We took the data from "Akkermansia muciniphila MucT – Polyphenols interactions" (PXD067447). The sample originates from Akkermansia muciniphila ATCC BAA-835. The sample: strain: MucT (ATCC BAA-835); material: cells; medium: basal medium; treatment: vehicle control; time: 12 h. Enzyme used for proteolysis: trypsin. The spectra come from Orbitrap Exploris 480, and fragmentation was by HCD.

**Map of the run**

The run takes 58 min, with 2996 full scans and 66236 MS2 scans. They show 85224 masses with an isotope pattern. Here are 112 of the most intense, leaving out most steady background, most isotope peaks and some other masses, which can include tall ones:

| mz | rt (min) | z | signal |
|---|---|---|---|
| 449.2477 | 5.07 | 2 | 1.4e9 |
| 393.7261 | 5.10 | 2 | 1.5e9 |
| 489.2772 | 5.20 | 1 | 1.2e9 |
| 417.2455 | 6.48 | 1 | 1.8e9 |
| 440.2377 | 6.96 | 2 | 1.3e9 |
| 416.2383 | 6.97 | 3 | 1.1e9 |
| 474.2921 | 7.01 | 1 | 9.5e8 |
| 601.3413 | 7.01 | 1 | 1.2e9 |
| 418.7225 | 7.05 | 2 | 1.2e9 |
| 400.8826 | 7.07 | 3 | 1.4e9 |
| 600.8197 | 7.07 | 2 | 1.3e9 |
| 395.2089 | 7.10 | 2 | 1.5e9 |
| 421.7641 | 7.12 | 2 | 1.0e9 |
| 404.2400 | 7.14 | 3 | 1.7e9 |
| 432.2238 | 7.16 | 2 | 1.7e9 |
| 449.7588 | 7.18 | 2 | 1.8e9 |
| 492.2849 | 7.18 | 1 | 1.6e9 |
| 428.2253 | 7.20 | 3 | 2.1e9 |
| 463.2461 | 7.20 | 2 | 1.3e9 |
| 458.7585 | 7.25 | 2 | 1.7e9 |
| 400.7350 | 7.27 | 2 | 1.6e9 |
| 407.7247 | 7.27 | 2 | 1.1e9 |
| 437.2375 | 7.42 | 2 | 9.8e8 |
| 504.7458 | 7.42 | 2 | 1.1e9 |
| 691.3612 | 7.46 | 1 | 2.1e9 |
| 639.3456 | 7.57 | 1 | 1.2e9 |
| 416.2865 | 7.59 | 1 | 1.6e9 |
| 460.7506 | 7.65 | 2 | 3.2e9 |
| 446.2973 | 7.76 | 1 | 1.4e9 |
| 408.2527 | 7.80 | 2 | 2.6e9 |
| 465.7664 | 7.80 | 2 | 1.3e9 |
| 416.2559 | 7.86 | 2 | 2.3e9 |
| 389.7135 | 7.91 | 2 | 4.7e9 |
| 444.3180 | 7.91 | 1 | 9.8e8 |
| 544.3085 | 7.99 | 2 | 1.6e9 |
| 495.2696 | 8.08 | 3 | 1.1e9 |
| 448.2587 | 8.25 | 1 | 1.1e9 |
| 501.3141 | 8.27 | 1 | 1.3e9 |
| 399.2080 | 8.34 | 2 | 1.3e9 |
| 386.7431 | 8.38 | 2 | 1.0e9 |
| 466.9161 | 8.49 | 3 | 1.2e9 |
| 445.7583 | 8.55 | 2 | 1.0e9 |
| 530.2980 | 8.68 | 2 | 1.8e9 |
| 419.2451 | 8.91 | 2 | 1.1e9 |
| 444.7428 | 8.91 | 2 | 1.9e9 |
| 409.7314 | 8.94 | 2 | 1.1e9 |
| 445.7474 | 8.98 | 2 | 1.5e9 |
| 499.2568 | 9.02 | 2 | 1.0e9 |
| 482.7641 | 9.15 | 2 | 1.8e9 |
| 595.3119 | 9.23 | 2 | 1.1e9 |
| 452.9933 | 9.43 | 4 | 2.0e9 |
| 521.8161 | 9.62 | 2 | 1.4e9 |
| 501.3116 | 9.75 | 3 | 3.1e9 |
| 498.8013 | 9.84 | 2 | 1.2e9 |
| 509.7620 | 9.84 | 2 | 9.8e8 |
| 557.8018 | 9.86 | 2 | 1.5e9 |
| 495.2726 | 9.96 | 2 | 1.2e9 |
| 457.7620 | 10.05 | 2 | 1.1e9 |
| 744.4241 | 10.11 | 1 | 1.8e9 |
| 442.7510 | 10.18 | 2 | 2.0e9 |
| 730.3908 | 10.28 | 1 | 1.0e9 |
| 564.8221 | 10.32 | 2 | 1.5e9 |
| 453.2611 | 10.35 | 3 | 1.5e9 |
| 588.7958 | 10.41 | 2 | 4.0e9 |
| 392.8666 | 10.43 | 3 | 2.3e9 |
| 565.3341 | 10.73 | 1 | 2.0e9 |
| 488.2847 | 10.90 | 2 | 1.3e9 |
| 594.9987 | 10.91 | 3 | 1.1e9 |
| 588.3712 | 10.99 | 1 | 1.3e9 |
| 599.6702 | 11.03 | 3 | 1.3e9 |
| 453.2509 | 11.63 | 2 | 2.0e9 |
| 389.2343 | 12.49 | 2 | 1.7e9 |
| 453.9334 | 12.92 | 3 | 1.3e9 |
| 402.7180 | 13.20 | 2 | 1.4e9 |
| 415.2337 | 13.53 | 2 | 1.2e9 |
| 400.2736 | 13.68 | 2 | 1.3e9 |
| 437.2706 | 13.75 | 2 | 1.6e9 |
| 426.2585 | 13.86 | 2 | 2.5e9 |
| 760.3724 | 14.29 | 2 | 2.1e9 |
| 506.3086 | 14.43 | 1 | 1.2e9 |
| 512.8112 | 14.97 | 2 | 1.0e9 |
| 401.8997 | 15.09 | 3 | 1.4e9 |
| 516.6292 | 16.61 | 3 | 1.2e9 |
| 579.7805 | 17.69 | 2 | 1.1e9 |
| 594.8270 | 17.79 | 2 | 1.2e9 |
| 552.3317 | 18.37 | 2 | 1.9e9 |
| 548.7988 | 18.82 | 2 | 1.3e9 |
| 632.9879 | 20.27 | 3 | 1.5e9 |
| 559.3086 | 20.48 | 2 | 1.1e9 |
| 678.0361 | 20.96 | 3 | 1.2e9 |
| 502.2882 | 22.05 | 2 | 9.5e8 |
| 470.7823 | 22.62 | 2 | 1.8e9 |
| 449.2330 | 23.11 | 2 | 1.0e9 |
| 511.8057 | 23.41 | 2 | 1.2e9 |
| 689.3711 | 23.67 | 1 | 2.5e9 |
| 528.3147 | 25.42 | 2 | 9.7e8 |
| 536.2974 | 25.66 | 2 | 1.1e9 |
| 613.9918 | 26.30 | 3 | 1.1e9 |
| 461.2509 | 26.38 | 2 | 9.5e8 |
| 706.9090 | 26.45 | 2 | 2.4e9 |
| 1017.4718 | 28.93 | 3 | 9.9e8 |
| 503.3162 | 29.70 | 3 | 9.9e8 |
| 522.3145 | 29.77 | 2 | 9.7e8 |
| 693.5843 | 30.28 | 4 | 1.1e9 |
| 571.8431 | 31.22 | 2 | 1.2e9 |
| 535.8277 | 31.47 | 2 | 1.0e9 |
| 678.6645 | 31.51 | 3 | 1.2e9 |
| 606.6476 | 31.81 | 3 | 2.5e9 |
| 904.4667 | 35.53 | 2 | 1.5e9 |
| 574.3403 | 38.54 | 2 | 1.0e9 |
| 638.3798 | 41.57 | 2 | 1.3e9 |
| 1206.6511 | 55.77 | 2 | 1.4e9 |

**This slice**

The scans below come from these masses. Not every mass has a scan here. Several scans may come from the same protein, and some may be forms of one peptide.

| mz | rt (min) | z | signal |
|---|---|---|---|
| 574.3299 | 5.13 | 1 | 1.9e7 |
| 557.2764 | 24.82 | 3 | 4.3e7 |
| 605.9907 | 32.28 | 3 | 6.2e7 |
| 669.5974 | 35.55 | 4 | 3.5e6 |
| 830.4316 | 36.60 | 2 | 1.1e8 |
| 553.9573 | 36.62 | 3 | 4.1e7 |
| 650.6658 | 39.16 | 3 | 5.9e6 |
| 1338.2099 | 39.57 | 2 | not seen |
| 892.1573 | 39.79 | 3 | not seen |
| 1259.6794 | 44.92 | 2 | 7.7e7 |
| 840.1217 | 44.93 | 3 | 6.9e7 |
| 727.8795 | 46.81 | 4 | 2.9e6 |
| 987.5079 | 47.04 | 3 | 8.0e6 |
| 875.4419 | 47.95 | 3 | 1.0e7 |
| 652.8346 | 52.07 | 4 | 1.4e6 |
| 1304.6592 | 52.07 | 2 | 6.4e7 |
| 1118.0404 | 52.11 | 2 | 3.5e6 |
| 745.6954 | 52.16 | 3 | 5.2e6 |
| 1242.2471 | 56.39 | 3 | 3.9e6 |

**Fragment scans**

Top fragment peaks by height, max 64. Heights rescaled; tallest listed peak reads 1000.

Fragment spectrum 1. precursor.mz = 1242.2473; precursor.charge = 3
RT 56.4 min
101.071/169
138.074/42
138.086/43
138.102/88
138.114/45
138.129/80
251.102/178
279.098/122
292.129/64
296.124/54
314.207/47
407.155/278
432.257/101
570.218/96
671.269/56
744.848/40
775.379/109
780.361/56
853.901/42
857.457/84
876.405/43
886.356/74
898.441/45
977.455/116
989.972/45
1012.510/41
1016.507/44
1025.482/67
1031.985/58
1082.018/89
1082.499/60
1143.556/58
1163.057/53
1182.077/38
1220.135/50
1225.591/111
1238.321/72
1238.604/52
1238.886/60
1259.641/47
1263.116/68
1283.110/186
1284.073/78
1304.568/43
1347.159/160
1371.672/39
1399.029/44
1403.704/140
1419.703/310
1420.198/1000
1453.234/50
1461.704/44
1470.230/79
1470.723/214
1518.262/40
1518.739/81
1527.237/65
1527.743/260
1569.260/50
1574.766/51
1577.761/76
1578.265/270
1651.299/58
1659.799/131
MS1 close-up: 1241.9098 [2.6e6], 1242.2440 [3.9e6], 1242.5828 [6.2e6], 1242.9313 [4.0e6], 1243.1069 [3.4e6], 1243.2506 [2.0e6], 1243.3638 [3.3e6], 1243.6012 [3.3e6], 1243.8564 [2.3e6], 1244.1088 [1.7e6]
Matched peaks:
Imm-Q: 101.071
a2: 251.102
b2: 279.098
internal ISI: 314.207
b3: 407.155
b4: 570.218
b5: 671.269
y14++: 857.457
b7: 886.356
y19++: 1163.057
y21++: 1263.116
y24++: 1419.703
y24++ iso1: 1420.198
y25-NH3++: 1461.704
y25++: 1470.230
y25++ iso1: 1470.723
y26-NH3++: 1518.739
y26++: 1527.237
y26++ iso1: 1527.743
y27-NH3++: 1569.260
y27++: 1577.761
y27++ iso1: 1578.265
Shortlist:
1. DYQYTNTPCISIMYAMDLQLQRIMQEGVENR via the M+1 peak 0.80
2. DYQYTN(deam)TPCISIMYAMDLQLQRIMQEGVENR 0.05
The extra dalton could be deamidation or an isotope peak.
Protein: Alanine--glyoxylate transaminase (Amuc_0703, B2UQ05)

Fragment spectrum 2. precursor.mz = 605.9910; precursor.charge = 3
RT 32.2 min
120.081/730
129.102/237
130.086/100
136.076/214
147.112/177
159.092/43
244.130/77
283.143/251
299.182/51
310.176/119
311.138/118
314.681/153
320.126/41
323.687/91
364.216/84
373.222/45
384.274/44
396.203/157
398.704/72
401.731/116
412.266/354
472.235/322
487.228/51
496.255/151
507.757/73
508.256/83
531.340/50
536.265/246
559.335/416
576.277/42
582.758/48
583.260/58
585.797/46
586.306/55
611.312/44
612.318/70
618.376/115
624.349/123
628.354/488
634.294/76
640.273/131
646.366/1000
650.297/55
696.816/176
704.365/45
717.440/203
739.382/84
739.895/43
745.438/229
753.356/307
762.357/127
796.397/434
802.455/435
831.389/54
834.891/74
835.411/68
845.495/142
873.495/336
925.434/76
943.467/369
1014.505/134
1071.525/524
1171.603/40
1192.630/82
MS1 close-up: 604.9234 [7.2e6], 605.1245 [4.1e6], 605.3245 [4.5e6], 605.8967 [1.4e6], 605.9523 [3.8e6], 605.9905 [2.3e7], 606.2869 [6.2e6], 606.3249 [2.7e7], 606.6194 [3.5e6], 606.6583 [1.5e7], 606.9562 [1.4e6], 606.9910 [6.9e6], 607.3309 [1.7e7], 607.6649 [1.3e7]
Matched peaks:
Imm-F: 120.081
y1-H2O: 129.102
y1-NH3: 130.086
Imm-Y: 136.076
y1: 147.112
Imm-W: 159.092
internal DK: 244.130
b3: 299.182
y2: 310.176
b6-H2O++: 314.681
internal FGD: 320.126
b6++: 323.687
b7-H2O++: 364.216
b7++: 373.222
a4: 384.274
y6++: 398.704
b8++: 401.731
b4: 412.266
y7++: 472.235
internal GDKW: 487.228
y3: 496.255
y8++: 507.757
y8++ iso1: 508.256
a5: 531.340
y9++: 536.265
b5: 559.335
y10++: 585.797
y4: 624.349
b6-H2O: 628.354
b6: 646.366
a7: 717.440
y5: 739.382
b7: 745.438
y6: 796.397
b8: 802.455
a9: 845.495
b9: 873.495
y7: 943.467
y8: 1014.505
y9: 1071.525
Shortlist:
1. RAAIFSVGAFGDKWYK 0.99
Protein: Alanine--glyoxylate transaminase (Amuc_0703, B2UQ05)

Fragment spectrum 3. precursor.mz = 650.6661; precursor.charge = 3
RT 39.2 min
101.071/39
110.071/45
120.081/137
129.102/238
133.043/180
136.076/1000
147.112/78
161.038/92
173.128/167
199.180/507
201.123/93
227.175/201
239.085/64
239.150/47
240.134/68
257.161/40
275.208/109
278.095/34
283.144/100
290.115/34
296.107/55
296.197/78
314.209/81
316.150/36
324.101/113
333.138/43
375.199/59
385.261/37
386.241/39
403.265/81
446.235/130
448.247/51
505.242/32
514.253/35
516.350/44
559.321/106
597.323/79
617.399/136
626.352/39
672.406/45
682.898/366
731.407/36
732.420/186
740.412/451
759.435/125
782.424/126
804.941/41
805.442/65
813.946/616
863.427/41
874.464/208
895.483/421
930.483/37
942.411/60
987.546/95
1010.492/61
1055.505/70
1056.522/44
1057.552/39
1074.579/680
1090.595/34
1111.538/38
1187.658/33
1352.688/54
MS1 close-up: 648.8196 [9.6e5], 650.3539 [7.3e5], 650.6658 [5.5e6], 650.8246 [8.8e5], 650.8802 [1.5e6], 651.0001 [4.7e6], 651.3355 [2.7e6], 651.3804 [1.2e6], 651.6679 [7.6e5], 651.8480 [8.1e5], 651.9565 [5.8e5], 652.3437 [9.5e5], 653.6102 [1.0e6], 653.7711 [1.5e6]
Matched peaks:
Imm-Q: 101.071
Imm-F: 120.081
y1-H2O: 129.102
a2: 133.043
Imm-Y: 136.076
y1: 147.112
b2: 161.038
internal SI-CO: 173.128
internal SI: 201.123
internal QK: 257.161
y2: 275.208
a3: 296.107
b3: 324.101
y3-NH3: 386.241
y3: 403.265
y7++: 448.247
y4: 516.350
y14+++: 597.323
y5: 617.399
y10++: 626.352
y11++: 682.898
y12-H2O++: 731.407
y6: 732.420
y12++: 740.412
y13-H2O++: 804.941
y13-H2O++ iso1: 805.442
y13++: 813.946
y7: 895.483
b8: 942.411
b9: 1055.505
Shortlist:
1. GCYFDLRSIYDTIQKK 0.99
Protein: Alanine--glyoxylate transaminase (Amuc_0703, B2UQ05)
Likely interfering peptide: LISLDSLLANNK [z=2] - b2 227.175, b3 314.209, y3 375.199, y4 446.235, y5 559.321, y6 672.406, y7 759.435, y8 874.464, y9 987.546, y10 1074.579, y11 1187.658

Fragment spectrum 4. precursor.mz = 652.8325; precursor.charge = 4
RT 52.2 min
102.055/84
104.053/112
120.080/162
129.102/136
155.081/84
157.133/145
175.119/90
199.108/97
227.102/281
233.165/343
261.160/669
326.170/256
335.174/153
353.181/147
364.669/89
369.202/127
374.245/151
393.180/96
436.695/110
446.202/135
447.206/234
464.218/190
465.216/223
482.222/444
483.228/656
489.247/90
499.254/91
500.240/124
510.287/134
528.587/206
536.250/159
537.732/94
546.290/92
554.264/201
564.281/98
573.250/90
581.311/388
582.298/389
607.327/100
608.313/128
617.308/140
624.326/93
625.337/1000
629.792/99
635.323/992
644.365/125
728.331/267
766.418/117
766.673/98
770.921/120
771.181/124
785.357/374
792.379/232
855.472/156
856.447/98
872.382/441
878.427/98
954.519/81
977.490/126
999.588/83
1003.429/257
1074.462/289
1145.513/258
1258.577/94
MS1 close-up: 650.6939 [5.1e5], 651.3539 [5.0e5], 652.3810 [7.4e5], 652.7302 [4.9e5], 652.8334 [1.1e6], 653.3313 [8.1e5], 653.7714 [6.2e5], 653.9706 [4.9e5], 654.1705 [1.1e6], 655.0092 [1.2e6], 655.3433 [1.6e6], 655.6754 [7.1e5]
Matched peaks:
Imm-E: 102.055
Imm-M: 104.053
Imm-F: 120.080
y1: 175.119
a2: 233.165
b2: 261.160
internal PEV: 326.170
internal PGPT: 353.181
y6++: 364.669
y3: 369.202
b3: 374.245
y7++: 393.180
y8++: 436.695
internal PGPTE: 482.222
y4: 500.240
y15+++: 528.587
y10++: 537.732
y11++: 573.250
y12++: 629.792
y6: 728.331
y7: 785.357
y15++: 792.379
b8: 855.472
y8: 872.382
b9: 954.519
y9: 1003.429
y10: 1074.462
y11: 1145.513
y12: 1258.577
Shortlist:
1. LFIPGPTEVAPEVLAAMSGPMMGHR 0.99
Protein: Alanine--glyoxylate transaminase (Amuc_0703, B2UQ05)

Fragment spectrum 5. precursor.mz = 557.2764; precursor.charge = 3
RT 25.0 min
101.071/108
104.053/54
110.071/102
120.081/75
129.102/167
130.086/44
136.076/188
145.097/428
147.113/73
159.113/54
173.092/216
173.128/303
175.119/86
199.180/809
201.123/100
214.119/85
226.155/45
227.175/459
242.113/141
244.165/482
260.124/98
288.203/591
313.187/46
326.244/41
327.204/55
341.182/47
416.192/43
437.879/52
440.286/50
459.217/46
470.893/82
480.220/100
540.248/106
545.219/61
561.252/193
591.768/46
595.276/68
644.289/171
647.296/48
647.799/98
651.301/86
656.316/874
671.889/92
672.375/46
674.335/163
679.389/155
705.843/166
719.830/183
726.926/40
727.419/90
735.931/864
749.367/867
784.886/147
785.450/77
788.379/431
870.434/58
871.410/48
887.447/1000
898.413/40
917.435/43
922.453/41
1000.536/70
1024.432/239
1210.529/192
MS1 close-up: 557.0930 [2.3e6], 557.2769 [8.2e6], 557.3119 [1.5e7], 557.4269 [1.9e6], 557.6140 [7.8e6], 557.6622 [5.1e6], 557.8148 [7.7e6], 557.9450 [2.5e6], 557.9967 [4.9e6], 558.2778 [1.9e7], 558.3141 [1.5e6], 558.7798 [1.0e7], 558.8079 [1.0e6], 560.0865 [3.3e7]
Matched peaks:
Imm-F: 120.081
Imm-Y: 136.076
a2: 145.097
b2: 173.092
y1: 175.119
b3-H2O: 242.113
b3: 260.124
y2: 288.203
b4-H2O: 341.182
y10-NH3++: 647.799
y10++: 656.316
y12++: 749.367
y13++: 784.886
Shortlist:
1. TASVPNRGC(pam)YFDLR 0.35
2. something unlisted 0.65
Protein: Alanine--glyoxylate transaminase (Amuc_0703, B2UQ05), if the peptide is right

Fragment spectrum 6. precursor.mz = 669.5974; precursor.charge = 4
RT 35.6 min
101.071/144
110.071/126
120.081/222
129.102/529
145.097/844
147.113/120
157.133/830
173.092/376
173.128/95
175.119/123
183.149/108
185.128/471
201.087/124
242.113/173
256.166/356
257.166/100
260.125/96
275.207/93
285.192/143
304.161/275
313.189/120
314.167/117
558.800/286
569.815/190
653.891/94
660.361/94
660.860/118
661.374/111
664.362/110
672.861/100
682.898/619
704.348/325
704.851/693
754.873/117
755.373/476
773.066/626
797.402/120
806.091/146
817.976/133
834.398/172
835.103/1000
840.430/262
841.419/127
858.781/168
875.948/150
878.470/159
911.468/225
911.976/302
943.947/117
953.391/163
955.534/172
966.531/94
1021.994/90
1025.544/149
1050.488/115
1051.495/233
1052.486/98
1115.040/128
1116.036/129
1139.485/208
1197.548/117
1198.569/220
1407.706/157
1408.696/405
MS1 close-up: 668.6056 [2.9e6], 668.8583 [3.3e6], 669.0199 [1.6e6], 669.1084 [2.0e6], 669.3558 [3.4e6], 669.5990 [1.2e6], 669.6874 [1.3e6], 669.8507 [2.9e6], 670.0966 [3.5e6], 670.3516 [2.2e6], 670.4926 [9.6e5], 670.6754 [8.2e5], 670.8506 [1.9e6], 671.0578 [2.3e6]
Relative to scan 3, this peptide measures about 725.38 Da heavier. The peaks in common include that scan's y1, y2 and y11++.
Matched peaks:
Imm-Q: 101.071
Imm-F: 120.081
y1-H2O: 129.102
a2: 145.097
y1: 147.113
b2: 173.092
b3-H2O: 242.113
b3: 260.125
y2: 275.207
y11++: 682.898
y19+++: 773.066
y20+++: 806.091
b15++: 834.398
y21+++: 835.103
y22+++: 858.781
y7-NH3: 878.470
Shortlist:
1. TASVPNRGCYFDLRSIYDTIQKK 0.90
Protein: Alanine--glyoxylate transaminase (Amuc_0703, B2UQ05)

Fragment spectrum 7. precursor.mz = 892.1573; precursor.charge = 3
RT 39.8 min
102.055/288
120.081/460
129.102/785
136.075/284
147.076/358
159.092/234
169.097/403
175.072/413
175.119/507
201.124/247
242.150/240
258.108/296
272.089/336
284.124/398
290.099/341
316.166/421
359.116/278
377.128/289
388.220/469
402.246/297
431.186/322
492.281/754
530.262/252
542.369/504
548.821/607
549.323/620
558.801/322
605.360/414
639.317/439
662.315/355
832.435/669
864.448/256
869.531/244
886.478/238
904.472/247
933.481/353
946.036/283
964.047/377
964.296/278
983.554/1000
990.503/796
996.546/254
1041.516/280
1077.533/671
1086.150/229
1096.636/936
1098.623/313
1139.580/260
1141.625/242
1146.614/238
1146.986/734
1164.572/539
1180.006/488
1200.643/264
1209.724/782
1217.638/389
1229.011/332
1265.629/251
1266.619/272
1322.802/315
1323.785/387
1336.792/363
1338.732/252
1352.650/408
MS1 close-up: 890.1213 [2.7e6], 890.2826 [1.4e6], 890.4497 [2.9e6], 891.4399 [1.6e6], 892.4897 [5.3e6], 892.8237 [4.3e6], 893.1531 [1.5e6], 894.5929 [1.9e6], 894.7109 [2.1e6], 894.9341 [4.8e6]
Matched peaks:
Imm-E: 102.055
y1: 175.119
internal EGA: 258.108
y4: 402.246
b8++: 492.281
y11-H2O++: 530.262
b9++: 548.821
b9++ iso1: 549.323
b10++: 605.360
y8: 832.435
precursor-NH3+++: 886.478
y9: 933.481
b8: 983.554
y10: 990.503
y11: 1077.533
b9: 1096.636
y12: 1164.572
b10: 1209.724
y13: 1265.629
b11: 1322.802
y14: 1352.650
Shortlist:
1. RILLTEQEILLSTSSGTGLMEGAVR 0.99
Protein: Alanine--glyoxylate transaminase (Amuc_0703, B2UQ05)

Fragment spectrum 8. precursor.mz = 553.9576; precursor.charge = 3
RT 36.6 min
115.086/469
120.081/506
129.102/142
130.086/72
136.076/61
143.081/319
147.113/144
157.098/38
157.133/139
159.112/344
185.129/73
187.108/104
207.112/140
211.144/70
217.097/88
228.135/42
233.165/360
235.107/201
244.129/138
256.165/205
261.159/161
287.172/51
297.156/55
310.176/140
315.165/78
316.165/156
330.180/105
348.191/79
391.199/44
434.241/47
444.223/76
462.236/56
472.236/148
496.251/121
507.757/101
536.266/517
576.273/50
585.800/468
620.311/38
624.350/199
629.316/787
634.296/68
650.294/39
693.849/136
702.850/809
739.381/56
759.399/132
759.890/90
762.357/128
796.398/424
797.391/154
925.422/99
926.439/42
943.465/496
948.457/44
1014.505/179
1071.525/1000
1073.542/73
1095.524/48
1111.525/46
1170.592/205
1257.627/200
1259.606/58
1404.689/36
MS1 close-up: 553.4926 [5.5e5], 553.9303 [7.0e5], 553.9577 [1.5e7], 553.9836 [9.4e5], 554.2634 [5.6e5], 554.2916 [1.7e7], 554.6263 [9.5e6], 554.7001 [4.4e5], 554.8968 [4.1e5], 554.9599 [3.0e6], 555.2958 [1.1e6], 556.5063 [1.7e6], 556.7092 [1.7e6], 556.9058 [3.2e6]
Relative to scan 2, the neutral mass is about 156.10 Da lighter. Recurring here: that scan's y6, y7, y7++, y8, y8++, y9, y9++ and y10++. Moved by the same mass: that scan's b3 to 143.081 (b2 here), b4 to 256.165 (b3 here).
Matched peaks:
a2: 115.086
Imm-F: 120.081
y1-H2O: 129.102
y1-NH3: 130.086
Imm-Y: 136.076
b2: 143.081
y1: 147.113
internal VG: 157.098
internal AI-CO: 157.133
internal SV-CO: 159.112
internal AI: 185.129
internal SV: 187.108
internal FS-CO: 207.112
internal FS-H2O: 217.097
internal VGA: 228.135
internal IF-CO: 233.165
internal FS: 235.107
internal DK: 244.129
b3: 256.165
internal IF: 261.159
y2: 310.176
internal SVGA: 315.165
internal IFS-H2O: 330.180
internal IFS: 348.191
internal FSVG: 391.199
y7++: 472.236
y3: 496.251
y8++: 507.757
y9++: 536.266
y10++: 585.800
y11-H2O++: 620.311
y4: 624.350
y11++: 629.316
y12-H2O++: 693.849
y12++: 702.850
y5: 739.381
y13++: 759.399
y6: 796.398
y7-NH3: 926.439
y7: 943.465
y8: 1014.505
y9: 1071.525
y10: 1170.592
y11: 1257.627
y12: 1404.689
Shortlist:
1. AAIFSVGAFGDKWYK 0.99
Protein: Alanine--glyoxylate transaminase (Amuc_0703, B2UQ05)

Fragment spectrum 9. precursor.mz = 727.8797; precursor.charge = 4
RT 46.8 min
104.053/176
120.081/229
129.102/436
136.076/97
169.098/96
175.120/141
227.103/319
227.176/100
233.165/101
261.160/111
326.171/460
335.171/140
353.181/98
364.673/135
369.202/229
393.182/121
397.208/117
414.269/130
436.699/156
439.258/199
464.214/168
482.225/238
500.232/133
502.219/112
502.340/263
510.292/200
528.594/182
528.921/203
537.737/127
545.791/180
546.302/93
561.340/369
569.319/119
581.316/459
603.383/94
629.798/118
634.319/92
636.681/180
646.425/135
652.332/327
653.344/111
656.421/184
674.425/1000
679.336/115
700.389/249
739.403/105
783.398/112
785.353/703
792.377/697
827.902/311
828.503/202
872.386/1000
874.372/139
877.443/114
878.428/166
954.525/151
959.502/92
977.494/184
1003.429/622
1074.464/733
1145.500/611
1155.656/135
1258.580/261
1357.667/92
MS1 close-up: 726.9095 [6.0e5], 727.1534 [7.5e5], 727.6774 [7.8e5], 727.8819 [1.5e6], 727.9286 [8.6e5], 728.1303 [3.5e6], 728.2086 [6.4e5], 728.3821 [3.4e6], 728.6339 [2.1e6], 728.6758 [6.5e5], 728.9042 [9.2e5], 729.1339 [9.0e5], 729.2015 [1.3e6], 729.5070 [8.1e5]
Against scan 4, the neutral mass is about 300.19 Da heavier. Shared peaks include scan 4's y9, y10, y10++, y11, y12, y12++, y15++ and y15+++. Moved by the same mass: scan 4's b2 to 561.340 (b5 here), b3 to 674.425 (b6 here), b8 to 1155.656 (b11 here).
Matched peaks:
Imm-M: 104.053
Imm-F: 120.081
internal AP: 169.098
y1: 175.120
internal PE: 227.103
internal LF-CO: 233.165
internal LF: 261.160
internal PEV: 326.171
internal PGPT: 353.181
y6++: 364.673
y3: 369.202
y7++: 393.182
internal EVAP: 397.208
b4: 414.269
y8++: 436.699
internal PEVL: 439.258
internal PGPTE: 482.225
y4: 500.232
y9++: 502.219
internal KLFI: 502.340
internal PEVLA: 510.292
y15+++: 528.594
y10++: 537.737
b5: 561.340
b11-H2O++: 569.319
y12++: 629.798
b6-H2O: 656.421
b6: 674.425
y13++: 679.336
y23+++: 783.398
y7: 785.353
y15++: 792.377
y16++: 827.902
b8: 828.503
y8: 872.386
y17++: 877.443
y9: 1003.429
y10: 1074.464
y11: 1145.500
b11: 1155.656
y12: 1258.580
y13: 1357.667
Shortlist:
1. ATKLFIPGPTEVAPEVLAAMSGPMMGHR 0.99
Protein: Alanine--glyoxylate transaminase (Amuc_0703, B2UQ05)

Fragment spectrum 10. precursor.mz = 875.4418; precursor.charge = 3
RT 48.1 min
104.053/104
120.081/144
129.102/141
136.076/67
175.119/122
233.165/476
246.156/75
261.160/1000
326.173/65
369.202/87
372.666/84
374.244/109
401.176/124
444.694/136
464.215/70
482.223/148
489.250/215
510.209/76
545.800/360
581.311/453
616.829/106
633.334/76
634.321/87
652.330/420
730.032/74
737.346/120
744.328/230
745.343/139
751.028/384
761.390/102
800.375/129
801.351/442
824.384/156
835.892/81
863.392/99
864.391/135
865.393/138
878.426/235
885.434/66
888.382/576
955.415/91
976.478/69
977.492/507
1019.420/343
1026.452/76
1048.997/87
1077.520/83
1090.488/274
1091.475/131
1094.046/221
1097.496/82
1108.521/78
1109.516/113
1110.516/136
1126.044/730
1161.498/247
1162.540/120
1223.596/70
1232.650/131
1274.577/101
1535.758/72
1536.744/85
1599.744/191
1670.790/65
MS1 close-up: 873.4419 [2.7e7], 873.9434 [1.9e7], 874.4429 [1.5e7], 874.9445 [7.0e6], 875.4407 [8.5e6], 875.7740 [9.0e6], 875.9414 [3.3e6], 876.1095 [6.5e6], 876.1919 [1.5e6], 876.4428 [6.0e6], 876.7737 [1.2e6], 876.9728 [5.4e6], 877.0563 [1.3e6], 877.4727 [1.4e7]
Against scan 4, the neutral mass is about 16.00 Da heavier. Shared peaks include scan 4's b2, b3, y1 and y3. Shifted by that mass, divided by the ion's charge: scan 4's y6 to 744.328, y6++ to 372.666, y7 to 801.351, y7++ to 401.176, y8 to 888.382.
Matched peaks:
Imm-M: 104.053
Imm-F: 120.081
y1: 175.119
a2: 233.165
b2: 261.160
internal PEV: 326.173
y3: 369.202
y6++: 372.666
b3: 374.244
y7++: 401.176
y8++: 444.694
internal PGPTE: 482.223
y9++: 510.209
y7-CH4SO: 737.346
y6: 744.328
y22+++: 751.028
y15++: 800.375
y7: 801.351
y8-CH4SO: 824.384
y16++: 835.892
y17++: 885.434
y8: 888.382
y9: 1019.420
y20++: 1048.997
y21++: 1077.520
y11-CH4SO: 1097.496
y22++: 1126.044
y11: 1161.498
y12: 1274.577
y15: 1599.744
y16: 1670.790
Shortlist:
1. LFIPGPTEVAPEVLAAMSGPMM(ox)GHR 0.55
2. LFIPGPTEVAPEVLAAMSGPM(ox)MGHR 0.40
The fragments leave the site open.
Protein: Alanine--glyoxylate transaminase (Amuc_0703, B2UQ05)

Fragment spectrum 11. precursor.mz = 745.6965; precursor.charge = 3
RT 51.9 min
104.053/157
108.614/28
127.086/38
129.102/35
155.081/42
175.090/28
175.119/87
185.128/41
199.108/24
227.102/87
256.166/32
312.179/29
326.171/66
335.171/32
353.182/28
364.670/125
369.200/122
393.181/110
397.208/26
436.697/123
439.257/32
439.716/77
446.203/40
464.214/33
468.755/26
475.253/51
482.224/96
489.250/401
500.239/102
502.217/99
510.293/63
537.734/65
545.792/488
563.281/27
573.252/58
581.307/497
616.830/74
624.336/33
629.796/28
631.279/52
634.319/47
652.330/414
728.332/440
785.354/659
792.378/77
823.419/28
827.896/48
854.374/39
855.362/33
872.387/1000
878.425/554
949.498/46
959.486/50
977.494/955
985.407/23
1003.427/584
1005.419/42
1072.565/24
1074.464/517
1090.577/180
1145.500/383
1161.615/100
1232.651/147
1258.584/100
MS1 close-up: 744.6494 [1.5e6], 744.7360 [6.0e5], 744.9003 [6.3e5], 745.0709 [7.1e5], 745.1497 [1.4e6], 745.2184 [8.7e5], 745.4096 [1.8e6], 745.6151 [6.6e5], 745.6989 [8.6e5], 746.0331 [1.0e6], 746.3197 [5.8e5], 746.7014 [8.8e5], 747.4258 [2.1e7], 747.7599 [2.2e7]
Compared with scan 4, this peptide measures about 373.23 Da lighter. Shared peaks include scan 4's y9, y10, y10++, y11, y11++, y12, y12++ and y15++.
Matched peaks:
Imm-M: 104.053
a2: 127.086
b2: 155.081
y1: 175.119
internal LA: 185.128
internal PT: 199.108
internal PE: 227.102
internal LAA: 256.166
y2: 312.179
internal PEV: 326.171
b4-H2O: 335.171
b4: 353.182
y6++: 364.670
y3: 369.200
y7++: 393.181
internal EVAP: 397.208
y8++: 436.697
internal PEVL: 439.257
b5-H2O: 464.214
b5: 482.224
y4: 500.239
y9++: 502.217
internal PEVLA: 510.293
y10++: 537.734
b6-H2O: 563.281
y11++: 573.252
a7: 624.336
y12++: 629.796
y5: 631.279
b7-H2O: 634.319
b7: 652.330
y6: 728.332
y7: 785.354
y15++: 792.378
y16++: 827.896
y8-H2O: 854.374
y8-NH3: 855.362
y8: 872.387
b9: 878.425
a10: 949.498
b10-H2O: 959.486
b10: 977.494
y9-H2O: 985.407
y9: 1003.427
b11-H2O: 1072.565
y10: 1074.464
b11: 1090.577
y11: 1145.500
b12: 1161.615
b13: 1232.651
y12: 1258.584
Shortlist:
1. PGPTEVAPEVLAAMSGPMMGHR 0.99
Protein: Alanine--glyoxylate transaminase (Amuc_0703, B2UQ05)

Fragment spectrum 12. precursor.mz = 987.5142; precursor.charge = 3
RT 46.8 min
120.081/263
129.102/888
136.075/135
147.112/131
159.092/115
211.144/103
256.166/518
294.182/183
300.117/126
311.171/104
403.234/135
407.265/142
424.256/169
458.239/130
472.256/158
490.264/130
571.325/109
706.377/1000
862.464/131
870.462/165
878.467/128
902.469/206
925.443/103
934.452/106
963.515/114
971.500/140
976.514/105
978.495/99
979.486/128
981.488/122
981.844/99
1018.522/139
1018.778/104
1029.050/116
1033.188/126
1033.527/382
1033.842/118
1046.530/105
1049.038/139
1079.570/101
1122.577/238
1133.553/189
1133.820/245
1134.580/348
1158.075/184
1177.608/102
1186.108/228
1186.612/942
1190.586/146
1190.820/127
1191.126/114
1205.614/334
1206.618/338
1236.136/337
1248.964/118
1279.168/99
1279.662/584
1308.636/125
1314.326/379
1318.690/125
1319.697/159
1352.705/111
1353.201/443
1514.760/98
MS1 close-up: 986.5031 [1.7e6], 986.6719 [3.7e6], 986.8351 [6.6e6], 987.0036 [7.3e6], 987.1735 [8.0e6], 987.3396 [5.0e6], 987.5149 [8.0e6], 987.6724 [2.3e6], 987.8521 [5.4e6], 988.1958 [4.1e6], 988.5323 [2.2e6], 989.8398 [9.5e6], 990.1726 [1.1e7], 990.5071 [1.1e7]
Matched peaks: nothing assigned
Shortlist: unassigned

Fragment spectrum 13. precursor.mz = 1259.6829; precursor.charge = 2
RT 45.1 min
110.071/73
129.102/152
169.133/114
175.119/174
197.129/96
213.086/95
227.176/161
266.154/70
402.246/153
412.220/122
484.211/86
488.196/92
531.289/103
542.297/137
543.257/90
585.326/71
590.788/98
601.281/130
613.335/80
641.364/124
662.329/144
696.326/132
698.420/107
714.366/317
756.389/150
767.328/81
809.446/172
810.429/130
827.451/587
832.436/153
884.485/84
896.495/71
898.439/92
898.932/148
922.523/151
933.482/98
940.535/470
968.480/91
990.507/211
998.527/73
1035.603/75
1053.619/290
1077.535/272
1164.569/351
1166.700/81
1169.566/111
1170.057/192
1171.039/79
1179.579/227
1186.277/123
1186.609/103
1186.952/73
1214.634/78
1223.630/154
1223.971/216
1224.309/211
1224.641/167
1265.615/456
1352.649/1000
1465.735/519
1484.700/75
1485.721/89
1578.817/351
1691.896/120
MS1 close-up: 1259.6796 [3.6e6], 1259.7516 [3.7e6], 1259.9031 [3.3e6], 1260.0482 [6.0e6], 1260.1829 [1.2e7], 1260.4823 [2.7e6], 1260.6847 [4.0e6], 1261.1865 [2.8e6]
Relative to scan 7, this peptide measures about 156.10 Da lighter. The peaks in common include scan 7's y4, y8, y9, y10, y11, y12, y13 and y14. Shifted by that mass: that scan's b8 to 827.451 (b7 here), b9 to 940.535 (b8 here), b10 to 1053.619 (b9 here), b11 to 1166.700 (b10 here).
Matched peaks:
y1: 175.119
b2: 227.176
y4: 402.246
internal TEQE: 488.196
y5: 531.289
y6: 662.329
b7-H2O: 809.446
b7-NH3: 810.429
b7: 827.451
y8: 832.436
b8-H2O: 922.523
y9: 933.482
b8: 940.535
y10: 990.507
b9-H2O: 1035.603
b9: 1053.619
y11: 1077.535
y12: 1164.569
b10: 1166.700
y13: 1265.615
y14: 1352.649
y15: 1465.735
y16: 1578.817
y17: 1691.896
Shortlist:
1. ILLTEQEILLSTSSGTGLMEGAVR 0.99
Protein: Alanine--glyoxylate transaminase (Amuc_0703, B2UQ05)

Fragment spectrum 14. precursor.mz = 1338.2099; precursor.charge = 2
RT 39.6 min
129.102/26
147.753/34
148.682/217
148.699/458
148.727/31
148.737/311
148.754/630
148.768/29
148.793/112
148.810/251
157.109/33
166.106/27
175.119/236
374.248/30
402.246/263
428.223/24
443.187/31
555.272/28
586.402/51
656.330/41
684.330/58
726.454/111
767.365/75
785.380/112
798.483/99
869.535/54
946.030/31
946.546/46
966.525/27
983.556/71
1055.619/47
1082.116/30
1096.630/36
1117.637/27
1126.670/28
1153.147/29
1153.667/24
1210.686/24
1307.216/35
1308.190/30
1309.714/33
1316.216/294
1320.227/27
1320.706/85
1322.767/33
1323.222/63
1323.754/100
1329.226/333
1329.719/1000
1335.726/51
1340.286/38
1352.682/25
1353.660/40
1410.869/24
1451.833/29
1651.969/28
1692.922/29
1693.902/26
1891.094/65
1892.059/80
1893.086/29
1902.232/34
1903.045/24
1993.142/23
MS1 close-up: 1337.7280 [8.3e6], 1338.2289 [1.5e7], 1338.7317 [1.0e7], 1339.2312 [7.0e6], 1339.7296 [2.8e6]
Matched peaks:
y1-H2O: 157.109
y1: 175.119
y4: 402.246
b6: 726.454
b8-NH3: 966.525
b8: 983.556
b9: 1096.630
precursor-NH3++: 1329.226
precursor-NH3++ iso1: 1329.719
Shortlist:
1. RILLTEQEILLSTSSGTGLMEGAVR via the M+1 peak 0.40
2. something unlisted 0.60
Protein: Alanine--glyoxylate transaminase (Amuc_0703, B2UQ05), if the peptide is right

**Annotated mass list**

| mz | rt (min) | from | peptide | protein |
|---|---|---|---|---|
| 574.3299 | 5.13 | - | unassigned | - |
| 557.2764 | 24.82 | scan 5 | TASVPNRGC(pam)YFDLR (only a guess) | Alanine--glyoxylate transaminase (B2UQ05), if the peptide is right |
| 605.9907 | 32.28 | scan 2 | RAAIFSVGAFGDKWYK | Alanine--glyoxylate transaminase (B2UQ05) |
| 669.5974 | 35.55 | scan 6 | TASVPNRGCYFDLRSIYDTIQKK | Alanine--glyoxylate transaminase (B2UQ05) |
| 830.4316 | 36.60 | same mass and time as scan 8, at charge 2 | AAIFSVGAFGDKWYK | Alanine--glyoxylate transaminase (B2UQ05) |
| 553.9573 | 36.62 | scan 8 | AAIFSVGAFGDKWYK | Alanine--glyoxylate transaminase (B2UQ05) |
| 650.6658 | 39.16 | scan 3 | GCYFDLRSIYDTIQKK | Alanine--glyoxylate transaminase (B2UQ05) |
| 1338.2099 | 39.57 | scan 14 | RILLTEQEILLSTSSGTGLMEGAVR via the M+1 peak (only a guess) | Alanine--glyoxylate transaminase (B2UQ05), if the peptide is right |
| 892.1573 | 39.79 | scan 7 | RILLTEQEILLSTSSGTGLMEGAVR | Alanine--glyoxylate transaminase (B2UQ05) |
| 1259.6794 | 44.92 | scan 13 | ILLTEQEILLSTSSGTGLMEGAVR | Alanine--glyoxylate transaminase (B2UQ05) |
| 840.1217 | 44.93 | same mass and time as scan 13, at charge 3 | ILLTEQEILLSTSSGTGLMEGAVR | Alanine--glyoxylate transaminase (B2UQ05) |
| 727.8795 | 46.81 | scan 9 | ATKLFIPGPTEVAPEVLAAMSGPMMGHR | Alanine--glyoxylate transaminase (B2UQ05) |
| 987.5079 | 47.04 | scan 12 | unassigned | - |
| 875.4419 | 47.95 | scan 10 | LFIPGPTEVAPEVLAAMSGPMM(ox)GHR (site uncertain) | Alanine--glyoxylate transaminase (B2UQ05) |
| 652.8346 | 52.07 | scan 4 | LFIPGPTEVAPEVLAAMSGPMMGHR | Alanine--glyoxylate transaminase (B2UQ05) |
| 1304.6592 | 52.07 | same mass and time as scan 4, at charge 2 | LFIPGPTEVAPEVLAAMSGPMMGHR | Alanine--glyoxylate transaminase (B2UQ05) |
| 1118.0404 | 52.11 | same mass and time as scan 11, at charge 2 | PGPTEVAPEVLAAMSGPMMGHR | Alanine--glyoxylate transaminase (B2UQ05) |
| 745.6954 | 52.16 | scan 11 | PGPTEVAPEVLAAMSGPMMGHR | Alanine--glyoxylate transaminase (B2UQ05) |
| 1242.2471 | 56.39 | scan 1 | DYQYTNTPCISIMYAMDLQLQRIMQEGVENR via the M+1 peak (uncertain) | Alanine--glyoxylate transaminase (B2UQ05) |

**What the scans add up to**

- Scans 1, 2, 3, 4, 6, 7, 8, 9, 10, 11 and 13: 10 peptides of Alanine--glyoxylate transaminase (Amuc_0703, B2UQ05). These scans cover residues 2-29, 46-70, 76-91 and 208-261 of its 357 residues. Scans 5 and 14 may belong here too.